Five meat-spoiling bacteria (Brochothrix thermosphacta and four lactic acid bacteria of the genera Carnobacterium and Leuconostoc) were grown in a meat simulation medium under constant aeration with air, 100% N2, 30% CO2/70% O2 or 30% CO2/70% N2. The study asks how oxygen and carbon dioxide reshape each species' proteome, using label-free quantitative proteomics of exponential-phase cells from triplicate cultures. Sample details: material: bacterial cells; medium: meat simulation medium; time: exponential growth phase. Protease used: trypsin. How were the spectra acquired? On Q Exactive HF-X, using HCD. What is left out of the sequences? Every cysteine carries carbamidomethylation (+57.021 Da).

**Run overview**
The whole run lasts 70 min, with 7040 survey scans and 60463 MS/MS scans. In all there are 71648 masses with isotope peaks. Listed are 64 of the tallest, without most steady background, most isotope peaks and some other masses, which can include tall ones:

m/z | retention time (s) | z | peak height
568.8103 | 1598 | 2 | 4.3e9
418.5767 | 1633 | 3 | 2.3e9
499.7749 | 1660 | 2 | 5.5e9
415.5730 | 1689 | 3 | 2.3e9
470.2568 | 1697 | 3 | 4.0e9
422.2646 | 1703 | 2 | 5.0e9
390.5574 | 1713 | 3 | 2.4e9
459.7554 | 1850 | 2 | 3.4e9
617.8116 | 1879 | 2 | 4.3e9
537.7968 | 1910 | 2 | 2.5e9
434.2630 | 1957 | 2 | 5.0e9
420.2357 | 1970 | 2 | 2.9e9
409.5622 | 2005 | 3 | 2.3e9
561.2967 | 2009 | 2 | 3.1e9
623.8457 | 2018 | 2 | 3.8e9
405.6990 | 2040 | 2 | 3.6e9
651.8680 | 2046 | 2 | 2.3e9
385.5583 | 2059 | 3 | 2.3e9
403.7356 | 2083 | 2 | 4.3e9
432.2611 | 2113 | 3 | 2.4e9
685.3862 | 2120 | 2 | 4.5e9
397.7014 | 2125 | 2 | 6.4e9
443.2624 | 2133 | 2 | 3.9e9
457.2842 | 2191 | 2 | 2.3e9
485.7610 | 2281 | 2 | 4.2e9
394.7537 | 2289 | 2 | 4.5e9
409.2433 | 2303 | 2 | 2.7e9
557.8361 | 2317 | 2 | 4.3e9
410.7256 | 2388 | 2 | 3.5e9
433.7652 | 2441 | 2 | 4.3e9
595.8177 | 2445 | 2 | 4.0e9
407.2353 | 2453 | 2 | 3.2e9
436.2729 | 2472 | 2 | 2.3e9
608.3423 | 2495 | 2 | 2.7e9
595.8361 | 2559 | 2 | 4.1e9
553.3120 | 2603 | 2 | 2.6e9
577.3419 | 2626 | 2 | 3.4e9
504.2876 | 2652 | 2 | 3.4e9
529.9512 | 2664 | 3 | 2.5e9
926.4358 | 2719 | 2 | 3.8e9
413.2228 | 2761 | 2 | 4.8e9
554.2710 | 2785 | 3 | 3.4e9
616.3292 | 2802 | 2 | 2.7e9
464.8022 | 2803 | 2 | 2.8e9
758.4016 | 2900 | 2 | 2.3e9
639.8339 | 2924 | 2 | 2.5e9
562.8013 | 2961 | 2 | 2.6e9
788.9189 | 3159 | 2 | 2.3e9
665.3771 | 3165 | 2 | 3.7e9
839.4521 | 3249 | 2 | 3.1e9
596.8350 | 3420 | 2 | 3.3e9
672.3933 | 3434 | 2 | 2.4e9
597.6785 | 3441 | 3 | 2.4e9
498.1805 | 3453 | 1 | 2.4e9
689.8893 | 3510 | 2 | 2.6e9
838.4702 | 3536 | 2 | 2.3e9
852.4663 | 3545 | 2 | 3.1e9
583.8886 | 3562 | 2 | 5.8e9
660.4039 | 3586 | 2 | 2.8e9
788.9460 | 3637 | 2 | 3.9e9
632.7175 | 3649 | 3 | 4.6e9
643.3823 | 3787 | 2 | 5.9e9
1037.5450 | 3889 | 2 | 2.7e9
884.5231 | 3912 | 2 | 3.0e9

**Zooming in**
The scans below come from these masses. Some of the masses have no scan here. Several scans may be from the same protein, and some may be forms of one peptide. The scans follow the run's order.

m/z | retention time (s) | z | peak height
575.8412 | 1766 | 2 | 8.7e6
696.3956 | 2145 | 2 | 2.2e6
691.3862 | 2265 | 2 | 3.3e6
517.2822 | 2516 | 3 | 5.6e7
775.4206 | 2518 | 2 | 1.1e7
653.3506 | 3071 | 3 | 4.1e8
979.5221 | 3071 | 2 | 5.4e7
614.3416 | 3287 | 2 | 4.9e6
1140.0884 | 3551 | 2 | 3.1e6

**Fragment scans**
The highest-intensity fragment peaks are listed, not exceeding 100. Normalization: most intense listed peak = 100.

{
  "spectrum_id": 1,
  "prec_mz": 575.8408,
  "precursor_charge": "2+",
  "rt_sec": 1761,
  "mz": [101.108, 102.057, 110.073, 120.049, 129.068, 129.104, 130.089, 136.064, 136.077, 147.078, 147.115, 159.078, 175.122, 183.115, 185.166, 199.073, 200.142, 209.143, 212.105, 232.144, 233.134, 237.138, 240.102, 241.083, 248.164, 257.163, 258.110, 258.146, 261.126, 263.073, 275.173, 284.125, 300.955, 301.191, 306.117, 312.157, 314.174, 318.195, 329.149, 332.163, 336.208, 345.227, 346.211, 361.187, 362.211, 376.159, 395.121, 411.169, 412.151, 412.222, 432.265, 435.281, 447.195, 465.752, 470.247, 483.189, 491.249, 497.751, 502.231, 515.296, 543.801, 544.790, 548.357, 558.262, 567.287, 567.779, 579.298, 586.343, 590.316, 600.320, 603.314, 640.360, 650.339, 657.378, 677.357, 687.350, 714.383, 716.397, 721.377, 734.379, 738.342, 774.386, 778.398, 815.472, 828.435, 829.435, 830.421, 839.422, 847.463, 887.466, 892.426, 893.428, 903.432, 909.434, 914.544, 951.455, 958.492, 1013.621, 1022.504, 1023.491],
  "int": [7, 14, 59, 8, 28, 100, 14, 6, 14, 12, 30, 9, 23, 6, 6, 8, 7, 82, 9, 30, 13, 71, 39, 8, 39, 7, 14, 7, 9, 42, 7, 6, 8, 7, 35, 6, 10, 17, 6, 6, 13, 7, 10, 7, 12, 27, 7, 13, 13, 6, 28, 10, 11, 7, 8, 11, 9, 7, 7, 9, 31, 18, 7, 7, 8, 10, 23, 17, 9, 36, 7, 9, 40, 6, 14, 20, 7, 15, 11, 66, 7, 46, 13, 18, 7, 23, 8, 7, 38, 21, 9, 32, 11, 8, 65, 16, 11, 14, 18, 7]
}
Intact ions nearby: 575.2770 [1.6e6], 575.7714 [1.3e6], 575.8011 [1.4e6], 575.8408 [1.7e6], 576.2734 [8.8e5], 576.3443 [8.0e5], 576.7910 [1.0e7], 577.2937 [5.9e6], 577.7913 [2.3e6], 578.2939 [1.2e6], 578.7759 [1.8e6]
Fragment annotation:
101.108,K immonium
102.057,E immonium
110.073,H immonium
129.104,y1-H2O
130.089,y1-NH3
147.115,y1
209.143,a2
237.138,b2
257.163,y2-H2O
258.146,y2-NH3
275.173,y2
318.195,b3-H2O
329.149,QEA internal
336.208,b3
346.211,y3
435.281,b4
548.357,b5
603.314,y5
716.397,y6
815.472,y7
914.544,y8
1013.621,y9
Rank 1: HVVVIQEAQK, confident
Source protein: Alpha-ketoacid dehydrogenase subunit beta (pdhB, A0A1D2LSI4)

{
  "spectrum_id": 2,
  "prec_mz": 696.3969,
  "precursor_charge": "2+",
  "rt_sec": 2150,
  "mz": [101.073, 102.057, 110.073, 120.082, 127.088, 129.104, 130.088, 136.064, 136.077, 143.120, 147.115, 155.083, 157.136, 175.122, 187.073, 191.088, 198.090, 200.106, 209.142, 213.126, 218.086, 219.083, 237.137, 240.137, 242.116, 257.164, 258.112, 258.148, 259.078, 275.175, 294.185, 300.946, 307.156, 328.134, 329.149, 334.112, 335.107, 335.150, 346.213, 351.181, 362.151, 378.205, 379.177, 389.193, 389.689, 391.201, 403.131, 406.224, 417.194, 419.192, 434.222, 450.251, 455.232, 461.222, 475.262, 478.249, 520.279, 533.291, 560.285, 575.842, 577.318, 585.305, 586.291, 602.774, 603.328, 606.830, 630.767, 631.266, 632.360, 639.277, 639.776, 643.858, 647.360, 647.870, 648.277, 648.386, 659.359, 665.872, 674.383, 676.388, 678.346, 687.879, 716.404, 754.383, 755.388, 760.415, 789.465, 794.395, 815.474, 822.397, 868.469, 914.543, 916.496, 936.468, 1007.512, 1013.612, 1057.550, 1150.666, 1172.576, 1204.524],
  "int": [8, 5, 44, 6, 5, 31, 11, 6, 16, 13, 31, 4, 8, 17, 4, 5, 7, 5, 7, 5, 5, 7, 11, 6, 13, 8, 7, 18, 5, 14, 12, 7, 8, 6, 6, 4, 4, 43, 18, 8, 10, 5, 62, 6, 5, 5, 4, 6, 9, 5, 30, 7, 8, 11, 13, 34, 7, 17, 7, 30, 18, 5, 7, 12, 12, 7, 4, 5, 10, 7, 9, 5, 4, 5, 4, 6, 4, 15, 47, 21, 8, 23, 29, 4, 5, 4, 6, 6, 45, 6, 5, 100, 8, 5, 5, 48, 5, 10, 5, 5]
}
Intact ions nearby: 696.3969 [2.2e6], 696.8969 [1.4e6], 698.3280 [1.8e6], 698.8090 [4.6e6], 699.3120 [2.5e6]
Against scan 1, this peptide measures about 241.11 Da heavier. Shared peaks include scan 1's y1, y2, y3, y6, y7, y8 and y9. Moved by the same mass: scan 1's b2 to 478.249 (b4 here), b3 to 577.318 (b5 here), b4 to 676.388 (b6 here), b5 to 789.465 (b7 here).
Fragment annotation:
101.073,Q immonium
102.057,E immonium
110.073,H immonium
129.104,y1-H2O
130.088,y1-NH3
147.115,y1
200.106,AQ internal
209.142,HV-CO internal
237.137,HV internal
242.116,b2
257.164,y2-H2O
258.112,QE internal
258.148,y2-NH3
275.175,y2
329.149,QEA internal
346.213,y3
351.181,a3
362.151,b3-NH3
379.177,b3
450.251,a4
461.222,b4-NH3
475.262,y4
478.249,b4
560.285,b5-NH3
575.842,y10++
577.318,b5
585.305,y5-H2O
586.291,y5-NH3
659.359,b6-NH3
676.388,b6
687.879,prec-NH3++
716.404,y6
789.465,b7
815.474,y7
914.543,y8
1013.612,y9
1150.666,y10
Rank 1: [+26.0157]-TNHVVVIQEAQK, fairly confident
Source protein: Alpha-ketoacid dehydrogenase subunit beta (pdhB, A0A1D2LSI4)

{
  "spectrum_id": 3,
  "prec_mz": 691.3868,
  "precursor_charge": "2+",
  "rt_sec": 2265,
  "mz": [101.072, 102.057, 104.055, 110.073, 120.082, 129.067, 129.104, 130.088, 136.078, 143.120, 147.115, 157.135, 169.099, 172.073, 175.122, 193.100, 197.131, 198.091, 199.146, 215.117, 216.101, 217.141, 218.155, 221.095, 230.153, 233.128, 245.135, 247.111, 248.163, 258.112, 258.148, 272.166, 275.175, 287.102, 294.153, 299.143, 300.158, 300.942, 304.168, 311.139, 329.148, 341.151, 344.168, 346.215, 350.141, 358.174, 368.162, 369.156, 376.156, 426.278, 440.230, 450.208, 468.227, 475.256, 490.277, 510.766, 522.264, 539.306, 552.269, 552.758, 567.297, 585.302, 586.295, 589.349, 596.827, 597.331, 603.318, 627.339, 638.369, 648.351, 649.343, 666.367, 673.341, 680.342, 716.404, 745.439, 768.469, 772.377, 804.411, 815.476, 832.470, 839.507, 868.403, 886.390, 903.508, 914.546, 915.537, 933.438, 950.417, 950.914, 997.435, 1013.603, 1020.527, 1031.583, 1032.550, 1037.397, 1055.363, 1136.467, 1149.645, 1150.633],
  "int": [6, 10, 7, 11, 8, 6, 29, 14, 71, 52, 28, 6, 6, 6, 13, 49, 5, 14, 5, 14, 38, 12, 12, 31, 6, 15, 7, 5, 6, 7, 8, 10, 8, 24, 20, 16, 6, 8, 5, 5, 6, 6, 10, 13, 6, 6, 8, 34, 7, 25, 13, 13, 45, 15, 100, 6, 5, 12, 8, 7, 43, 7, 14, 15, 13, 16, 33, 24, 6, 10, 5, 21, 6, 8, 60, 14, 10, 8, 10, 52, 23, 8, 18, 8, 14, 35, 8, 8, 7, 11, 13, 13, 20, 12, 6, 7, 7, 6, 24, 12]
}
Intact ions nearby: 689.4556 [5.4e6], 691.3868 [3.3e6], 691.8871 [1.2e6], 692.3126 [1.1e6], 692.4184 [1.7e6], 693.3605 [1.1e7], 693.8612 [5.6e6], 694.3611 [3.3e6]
Relative to scan 2, the neutral mass is about 10.02 Da lighter. The peaks in common include that scan's y1, y2, y3, y4, y6, y7, y8 and y9. Shifted by that mass: scan 2's b3 to 369.156, b4 to 468.227, b5 to 567.297, b6 to 666.367.
Fragment annotation:
101.072,Q immonium
102.057,E immonium
110.073,H immonium
129.104,y1-H2O
130.088,y1-NH3
147.115,y1
198.091,b2-H2O
216.101,b2
258.148,y2-NH3
275.175,y2
311.139,QEA-H2O internal
329.148,QEA internal
346.215,y3
369.156,b3
440.230,a4
468.227,b4
475.256,y4
567.297,b5
585.302,y5-H2O
586.295,y5-NH3
603.318,y5
638.369,a6
648.351,b6-H2O
649.343,b6-NH3
666.367,b6
716.404,y6
815.476,y7
914.546,y8
1013.603,y9
1149.645,y10-NH3
Rank 1: TNH[+15.9949]VVVIQEAQK, fairly confident
Source protein: Alpha-ketoacid dehydrogenase subunit beta (pdhB, A0A1D2LSI4)

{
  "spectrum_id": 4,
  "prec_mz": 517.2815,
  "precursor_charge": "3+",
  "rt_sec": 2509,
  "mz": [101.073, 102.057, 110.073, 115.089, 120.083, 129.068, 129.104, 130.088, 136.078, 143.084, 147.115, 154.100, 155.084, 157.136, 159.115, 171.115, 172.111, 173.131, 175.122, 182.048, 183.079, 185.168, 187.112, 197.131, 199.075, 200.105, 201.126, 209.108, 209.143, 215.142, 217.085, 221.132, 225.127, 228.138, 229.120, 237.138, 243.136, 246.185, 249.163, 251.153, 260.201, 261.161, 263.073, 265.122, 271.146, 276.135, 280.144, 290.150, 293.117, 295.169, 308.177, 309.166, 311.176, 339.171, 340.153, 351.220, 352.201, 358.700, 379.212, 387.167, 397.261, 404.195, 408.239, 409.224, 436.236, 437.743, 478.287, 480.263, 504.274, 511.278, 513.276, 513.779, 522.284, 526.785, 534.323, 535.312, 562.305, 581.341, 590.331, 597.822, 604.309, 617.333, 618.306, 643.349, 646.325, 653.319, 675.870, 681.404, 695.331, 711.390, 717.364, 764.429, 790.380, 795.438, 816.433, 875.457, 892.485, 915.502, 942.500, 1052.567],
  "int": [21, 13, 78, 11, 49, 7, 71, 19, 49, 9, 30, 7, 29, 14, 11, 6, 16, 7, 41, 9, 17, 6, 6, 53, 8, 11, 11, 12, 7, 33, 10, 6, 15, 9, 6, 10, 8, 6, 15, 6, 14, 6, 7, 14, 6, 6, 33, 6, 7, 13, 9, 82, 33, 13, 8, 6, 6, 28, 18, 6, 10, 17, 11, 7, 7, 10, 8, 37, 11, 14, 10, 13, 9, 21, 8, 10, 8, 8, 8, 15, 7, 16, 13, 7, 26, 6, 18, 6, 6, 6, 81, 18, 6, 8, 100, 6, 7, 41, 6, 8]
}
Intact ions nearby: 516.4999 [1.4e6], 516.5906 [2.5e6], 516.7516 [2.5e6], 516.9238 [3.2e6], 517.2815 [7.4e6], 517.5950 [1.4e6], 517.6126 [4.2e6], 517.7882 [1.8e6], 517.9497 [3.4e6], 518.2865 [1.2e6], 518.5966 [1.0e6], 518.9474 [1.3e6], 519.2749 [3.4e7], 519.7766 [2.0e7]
Fragment annotation:
101.073,a1
102.057,E immonium
110.073,H immonium
115.089,AA-CO internal
129.068,AG internal
143.084,AA internal
171.115,VA internal
172.111,a2
175.122,y1
183.079,b2-NH3
200.105,b2
209.108,AH internal
209.143,HV-CO internal
215.142,EI-CO internal
225.127,EI-H2O internal
228.138,IN internal
237.138,HV internal
243.136,EI internal
280.144,AAH internal
290.150,y2
308.177,AHV internal
309.166,b7-H2O++
339.171,b4-NH3
358.700,b8-H2O++
379.212,VAAH internal
387.167,y3-NH3
404.195,y3
408.239,b9-H2O++
409.224,b5-H2O
480.263,b6-H2O
511.278,prec-H2O+++
526.785,y9++
562.305,y10++
597.822,y11++
618.306,b7-NH3
646.325,y5
675.870,y13++
711.390,y14++
717.364,y6
816.433,y7
915.502,y8
1052.567,y9
Rank 1: QAGVAAHVVAEINDR, confident
Source protein: Alpha-ketoacid dehydrogenase subunit beta (pdhB, A0A1D2LSI4)

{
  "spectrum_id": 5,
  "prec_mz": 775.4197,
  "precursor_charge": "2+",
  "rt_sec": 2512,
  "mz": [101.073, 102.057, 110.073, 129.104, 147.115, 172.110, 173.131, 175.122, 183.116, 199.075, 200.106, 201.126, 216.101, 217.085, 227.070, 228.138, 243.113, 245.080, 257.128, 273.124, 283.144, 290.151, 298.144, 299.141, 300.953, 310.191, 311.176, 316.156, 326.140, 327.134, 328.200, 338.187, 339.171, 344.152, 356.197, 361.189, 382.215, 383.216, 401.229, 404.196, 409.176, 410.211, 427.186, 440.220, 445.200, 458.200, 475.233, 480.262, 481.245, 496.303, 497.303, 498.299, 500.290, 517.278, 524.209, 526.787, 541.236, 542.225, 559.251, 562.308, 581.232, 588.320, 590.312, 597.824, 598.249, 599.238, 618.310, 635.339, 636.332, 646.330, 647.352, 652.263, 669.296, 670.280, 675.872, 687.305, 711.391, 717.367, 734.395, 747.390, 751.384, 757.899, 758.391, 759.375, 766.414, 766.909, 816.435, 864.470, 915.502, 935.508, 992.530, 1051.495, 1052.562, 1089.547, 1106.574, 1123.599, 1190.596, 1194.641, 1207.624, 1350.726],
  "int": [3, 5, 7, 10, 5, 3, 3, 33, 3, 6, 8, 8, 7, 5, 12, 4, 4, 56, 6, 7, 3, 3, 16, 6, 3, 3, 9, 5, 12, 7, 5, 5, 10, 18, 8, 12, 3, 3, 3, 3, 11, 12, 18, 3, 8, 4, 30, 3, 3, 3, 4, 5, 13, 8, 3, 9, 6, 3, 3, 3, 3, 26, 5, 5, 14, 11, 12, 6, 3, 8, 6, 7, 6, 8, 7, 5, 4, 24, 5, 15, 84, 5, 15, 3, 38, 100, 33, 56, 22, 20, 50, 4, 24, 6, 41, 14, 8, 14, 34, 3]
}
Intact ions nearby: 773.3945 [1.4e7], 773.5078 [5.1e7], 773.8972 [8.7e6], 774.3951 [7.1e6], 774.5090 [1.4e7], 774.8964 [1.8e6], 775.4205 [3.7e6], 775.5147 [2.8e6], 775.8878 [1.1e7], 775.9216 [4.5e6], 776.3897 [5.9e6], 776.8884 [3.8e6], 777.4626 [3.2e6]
Same neutral mass as scan 4, at another charge and at about the same time. The peaks in common include scan 4's y7, y8, y9, y9++, y10++, y11++, y13++ and y14++.
Fragment annotation:
101.073,a1
102.057,E immonium
110.073,H immonium
172.110,a2
175.122,y1
200.106,b2
228.138,AGV internal
257.128,b3
273.124,y2-NH3
290.151,y2
328.200,a4
338.187,b4-H2O
339.171,b4-NH3
356.197,b4
404.196,y3
410.211,b5-NH3
480.262,b6-H2O
481.245,b6-NH3
517.278,y4
526.787,y9++
562.308,y10++
597.824,y11++
618.310,b7-NH3
635.339,b7
646.330,y5
647.352,y12++
675.872,y13++
711.391,y14++
717.367,y6
734.395,b8
766.414,prec-H2O++
766.909,prec-NH3++
816.435,y7
915.502,y8
1052.562,y9
1106.574,y10-NH3
1123.599,y10
1194.641,y11
1350.726,y13
Rank 1: QAGVAAHVVAEINDR, confident
Source protein: Alpha-ketoacid dehydrogenase subunit beta (pdhB, A0A1D2LSI4)
Apparently also in the isolation window: EDVTNGAIYINGER, charge 2, m/z 775.89; its peaks: b2 245.080, b3 344.152, y3 361.189, b4 445.200, y4 475.233, y5 588.320, b7 687.305, y6 751.384, y7 864.470, y8 935.508, y9 992.530, y11 1207.624

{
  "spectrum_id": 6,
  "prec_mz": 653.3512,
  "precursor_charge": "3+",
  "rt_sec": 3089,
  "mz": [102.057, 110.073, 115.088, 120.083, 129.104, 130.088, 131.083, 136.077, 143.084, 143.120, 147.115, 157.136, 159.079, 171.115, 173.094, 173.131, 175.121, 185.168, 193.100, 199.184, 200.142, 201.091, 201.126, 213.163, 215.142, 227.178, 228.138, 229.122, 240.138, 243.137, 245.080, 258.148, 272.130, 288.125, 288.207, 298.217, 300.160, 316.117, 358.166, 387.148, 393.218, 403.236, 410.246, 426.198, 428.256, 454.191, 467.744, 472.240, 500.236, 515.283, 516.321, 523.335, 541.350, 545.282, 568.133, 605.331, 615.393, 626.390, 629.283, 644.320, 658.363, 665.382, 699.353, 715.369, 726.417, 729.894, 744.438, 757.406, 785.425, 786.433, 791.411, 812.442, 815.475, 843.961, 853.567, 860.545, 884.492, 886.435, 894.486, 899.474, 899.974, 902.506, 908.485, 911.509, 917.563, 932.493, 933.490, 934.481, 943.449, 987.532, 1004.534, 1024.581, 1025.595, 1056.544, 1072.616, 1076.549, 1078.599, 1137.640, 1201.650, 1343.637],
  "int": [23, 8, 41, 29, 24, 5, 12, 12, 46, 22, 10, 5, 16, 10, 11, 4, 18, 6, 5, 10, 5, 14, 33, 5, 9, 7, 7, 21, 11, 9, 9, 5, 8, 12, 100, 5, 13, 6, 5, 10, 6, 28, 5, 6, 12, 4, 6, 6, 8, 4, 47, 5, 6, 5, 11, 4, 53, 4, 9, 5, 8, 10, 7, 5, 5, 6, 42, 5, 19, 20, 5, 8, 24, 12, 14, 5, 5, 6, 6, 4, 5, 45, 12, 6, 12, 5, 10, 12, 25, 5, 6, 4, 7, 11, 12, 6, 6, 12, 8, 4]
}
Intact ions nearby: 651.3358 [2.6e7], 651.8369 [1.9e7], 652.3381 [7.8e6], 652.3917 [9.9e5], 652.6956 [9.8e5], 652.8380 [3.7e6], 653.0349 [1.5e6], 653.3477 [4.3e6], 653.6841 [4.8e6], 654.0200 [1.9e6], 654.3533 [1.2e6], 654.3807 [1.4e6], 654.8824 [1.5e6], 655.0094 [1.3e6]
Fragment annotation:
102.057,E immonium
115.088,a2
131.083,SA-CO internal
143.084,b2
143.120,GI-CO internal
159.079,SA internal
171.115,GI internal
173.094,AE-CO internal
173.131,IS-CO internal
175.121,y1
185.168,VI-CO internal
201.091,AE internal
201.126,IS internal
213.163,VI internal
215.142,LE-CO internal
229.122,DL internal
240.138,EK-H2O internal
243.137,LE internal
245.080,ED internal
258.148,EK internal
272.130,b3
288.125,SAE internal
288.207,y2
300.160,EGI internal
316.117,AED internal
358.166,EDL internal
403.236,y3
428.256,KEGI internal
500.236,b5
516.321,y4
615.393,y5
629.283,b6
665.382,y12++
726.417,y6-H2O
744.438,y6
815.475,y7
843.961,y15++
884.492,y8-H2O
886.435,b8
899.474,y16-H2O++
899.974,y16-NH3++
902.506,y8
908.485,y16++
943.449,b9
1056.544,b10
1072.616,y10
1201.650,y11
1343.637,b13
Rank 1: AAEDLEKEGISAEVIDLR, confident
Source protein: Alpha-ketoacid dehydrogenase subunit beta (pdhB, A0A1D2LSI4)

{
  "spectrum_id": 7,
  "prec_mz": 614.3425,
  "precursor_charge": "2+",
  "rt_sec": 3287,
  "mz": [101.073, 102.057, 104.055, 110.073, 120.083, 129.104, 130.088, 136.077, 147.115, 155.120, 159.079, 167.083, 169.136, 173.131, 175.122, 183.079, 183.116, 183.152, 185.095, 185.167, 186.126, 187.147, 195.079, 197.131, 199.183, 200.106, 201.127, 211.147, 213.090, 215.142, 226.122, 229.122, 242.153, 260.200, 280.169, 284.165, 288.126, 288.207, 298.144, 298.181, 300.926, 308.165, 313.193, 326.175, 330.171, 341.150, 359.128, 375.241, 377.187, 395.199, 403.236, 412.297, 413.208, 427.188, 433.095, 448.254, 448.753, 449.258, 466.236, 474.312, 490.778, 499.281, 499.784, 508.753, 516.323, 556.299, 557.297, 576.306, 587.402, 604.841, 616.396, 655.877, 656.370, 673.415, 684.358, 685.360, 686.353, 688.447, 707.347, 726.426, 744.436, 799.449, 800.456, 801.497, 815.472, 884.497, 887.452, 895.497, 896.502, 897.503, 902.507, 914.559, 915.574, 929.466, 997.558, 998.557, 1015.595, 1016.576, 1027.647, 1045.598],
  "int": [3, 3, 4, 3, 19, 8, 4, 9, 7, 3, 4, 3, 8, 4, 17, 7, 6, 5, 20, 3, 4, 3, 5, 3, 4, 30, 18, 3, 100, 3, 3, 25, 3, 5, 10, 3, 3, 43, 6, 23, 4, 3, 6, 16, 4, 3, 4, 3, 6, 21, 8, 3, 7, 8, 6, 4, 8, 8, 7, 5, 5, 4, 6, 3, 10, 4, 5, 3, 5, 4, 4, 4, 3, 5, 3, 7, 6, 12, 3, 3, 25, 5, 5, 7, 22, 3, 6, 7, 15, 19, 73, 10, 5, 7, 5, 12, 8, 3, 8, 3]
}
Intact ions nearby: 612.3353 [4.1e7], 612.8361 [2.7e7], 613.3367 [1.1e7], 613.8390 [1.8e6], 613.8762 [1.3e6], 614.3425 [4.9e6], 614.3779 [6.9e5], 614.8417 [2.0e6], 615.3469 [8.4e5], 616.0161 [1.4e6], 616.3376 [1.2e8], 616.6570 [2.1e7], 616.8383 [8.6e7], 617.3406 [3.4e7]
Compared with scan 6, this peptide measures about 730.36 Da lighter. Shared peaks include scan 6's y1, y2, y3, y4, y6, y7 and y8. Shifted by that mass: that scan's b9 to 213.090 (b2 here), b10 to 326.175 (b3 here).
Fragment annotation:
102.057,E immonium
159.079,SA internal
173.131,IS-CO internal
175.122,y1
183.116,IS-H2O internal
185.095,a2
195.079,b2-H2O
201.127,IS internal
213.090,b2
229.122,EV internal
288.126,SAE internal
288.207,y2
298.181,a3
308.165,b3-H2O
326.175,b3
395.199,b4-H2O
403.236,y3
413.208,b4
466.236,b5-H2O
499.784,y9-NH3++
516.323,y4
726.426,y6-H2O
744.436,y6
815.472,y7
884.497,y8-H2O
902.507,y8
998.557,y9-NH3
1015.595,y9
Rank 1: [+26.0157]-EGISAEVIDLR, fairly confident
Source protein: Alpha-ketoacid dehydrogenase subunit beta (pdhB, A0A1D2LSI4)

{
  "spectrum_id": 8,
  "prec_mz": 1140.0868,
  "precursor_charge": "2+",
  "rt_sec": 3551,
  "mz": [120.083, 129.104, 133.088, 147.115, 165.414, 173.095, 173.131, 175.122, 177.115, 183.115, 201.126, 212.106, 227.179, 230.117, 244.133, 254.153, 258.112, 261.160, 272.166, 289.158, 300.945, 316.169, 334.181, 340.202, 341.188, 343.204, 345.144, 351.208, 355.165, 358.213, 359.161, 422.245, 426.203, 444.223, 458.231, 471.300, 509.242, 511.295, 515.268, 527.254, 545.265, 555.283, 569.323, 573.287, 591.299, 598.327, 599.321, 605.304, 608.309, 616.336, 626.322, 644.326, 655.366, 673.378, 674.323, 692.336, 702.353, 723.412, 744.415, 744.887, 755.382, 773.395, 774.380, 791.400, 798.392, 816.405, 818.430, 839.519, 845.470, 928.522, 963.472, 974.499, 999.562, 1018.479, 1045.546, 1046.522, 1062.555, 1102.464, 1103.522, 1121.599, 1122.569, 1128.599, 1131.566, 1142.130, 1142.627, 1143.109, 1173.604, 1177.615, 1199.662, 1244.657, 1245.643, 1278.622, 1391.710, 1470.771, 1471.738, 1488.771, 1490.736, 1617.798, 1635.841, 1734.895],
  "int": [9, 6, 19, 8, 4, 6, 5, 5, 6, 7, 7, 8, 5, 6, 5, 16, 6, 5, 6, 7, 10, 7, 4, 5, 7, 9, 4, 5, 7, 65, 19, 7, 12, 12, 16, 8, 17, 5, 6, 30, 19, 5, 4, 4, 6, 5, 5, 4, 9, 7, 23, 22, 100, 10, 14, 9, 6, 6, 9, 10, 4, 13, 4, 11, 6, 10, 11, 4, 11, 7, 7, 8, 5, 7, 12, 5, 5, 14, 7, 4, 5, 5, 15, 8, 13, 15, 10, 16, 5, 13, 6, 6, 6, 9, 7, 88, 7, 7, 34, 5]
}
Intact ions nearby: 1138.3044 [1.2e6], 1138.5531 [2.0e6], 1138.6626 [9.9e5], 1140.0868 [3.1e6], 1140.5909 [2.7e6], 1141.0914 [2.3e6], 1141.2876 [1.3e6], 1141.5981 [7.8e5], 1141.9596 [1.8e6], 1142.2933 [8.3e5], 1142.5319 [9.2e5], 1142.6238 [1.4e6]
Fragment annotation:
120.083,F immonium
129.104,y1-H2O
147.115,y1
173.095,TA internal
173.131,a2
183.115,b2-H2O
201.126,b2
212.106,PN internal
244.133,y2-NH3
254.153,b3-H2O
258.112,AAD internal
261.160,y2
272.166,b3
316.169,W[+15.9949]L internal
334.181,SVF internal
340.202,y3-H2O
341.188,y3-NH3
343.204,b4
345.144,AADS internal
358.213,y3
359.161,TAAD internal
458.231,b5
471.300,y4
515.268,PFAQA internal
527.254,b6-H2O
545.265,b6
616.336,a7
626.322,b7-H2O
644.326,b7
673.378,y5
744.415,y6
744.887,y13++
773.395,b8-H2O
791.400,b8
818.430,y14++
845.470,y7
974.499,y8
1045.546,y9
1131.566,prec-NH3++
1173.604,y10
1244.657,y11
1391.710,y12
1470.771,y13-H2O
1471.738,y13-NH3
1488.771,y13
1635.841,y14
1734.895,y15
Rank 1: VTAADSVFPFAQAETAW[+15.9949]LPNK, fairly confident
Source protein: Alpha-ketoacid dehydrogenase subunit beta (pdhB, A0A1D2LSI4)

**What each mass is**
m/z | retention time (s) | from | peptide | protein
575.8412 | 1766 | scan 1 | HVVVIQEAQK | pdhB
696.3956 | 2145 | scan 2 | [+26.0157]-TNHVVVIQEAQK | pdhB
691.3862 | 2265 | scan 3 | TNH[+15.9949]VVVIQEAQK | pdhB
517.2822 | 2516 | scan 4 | QAGVAAHVVAEINDR | pdhB
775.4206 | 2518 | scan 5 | QAGVAAHVVAEINDR | pdhB
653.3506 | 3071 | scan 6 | AAEDLEKEGISAEVIDLR | pdhB
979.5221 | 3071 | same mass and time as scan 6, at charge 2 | AAEDLEKEGISAEVIDLR | pdhB
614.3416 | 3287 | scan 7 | [+26.0157]-EGISAEVIDLR | pdhB
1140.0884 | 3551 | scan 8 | VTAADSVFPFAQAETAW[+15.9949]LPNK | pdhB

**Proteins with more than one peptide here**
- Scans 1, 2, 3, 4, 5, 6, 7 and 8: 6 peptides of Alpha-ketoacid dehydrogenase subunit beta (pdhB, A0A1D2LSI4). These scans cover residues 220-237, 254-280 and 292-312 of its 325 residues.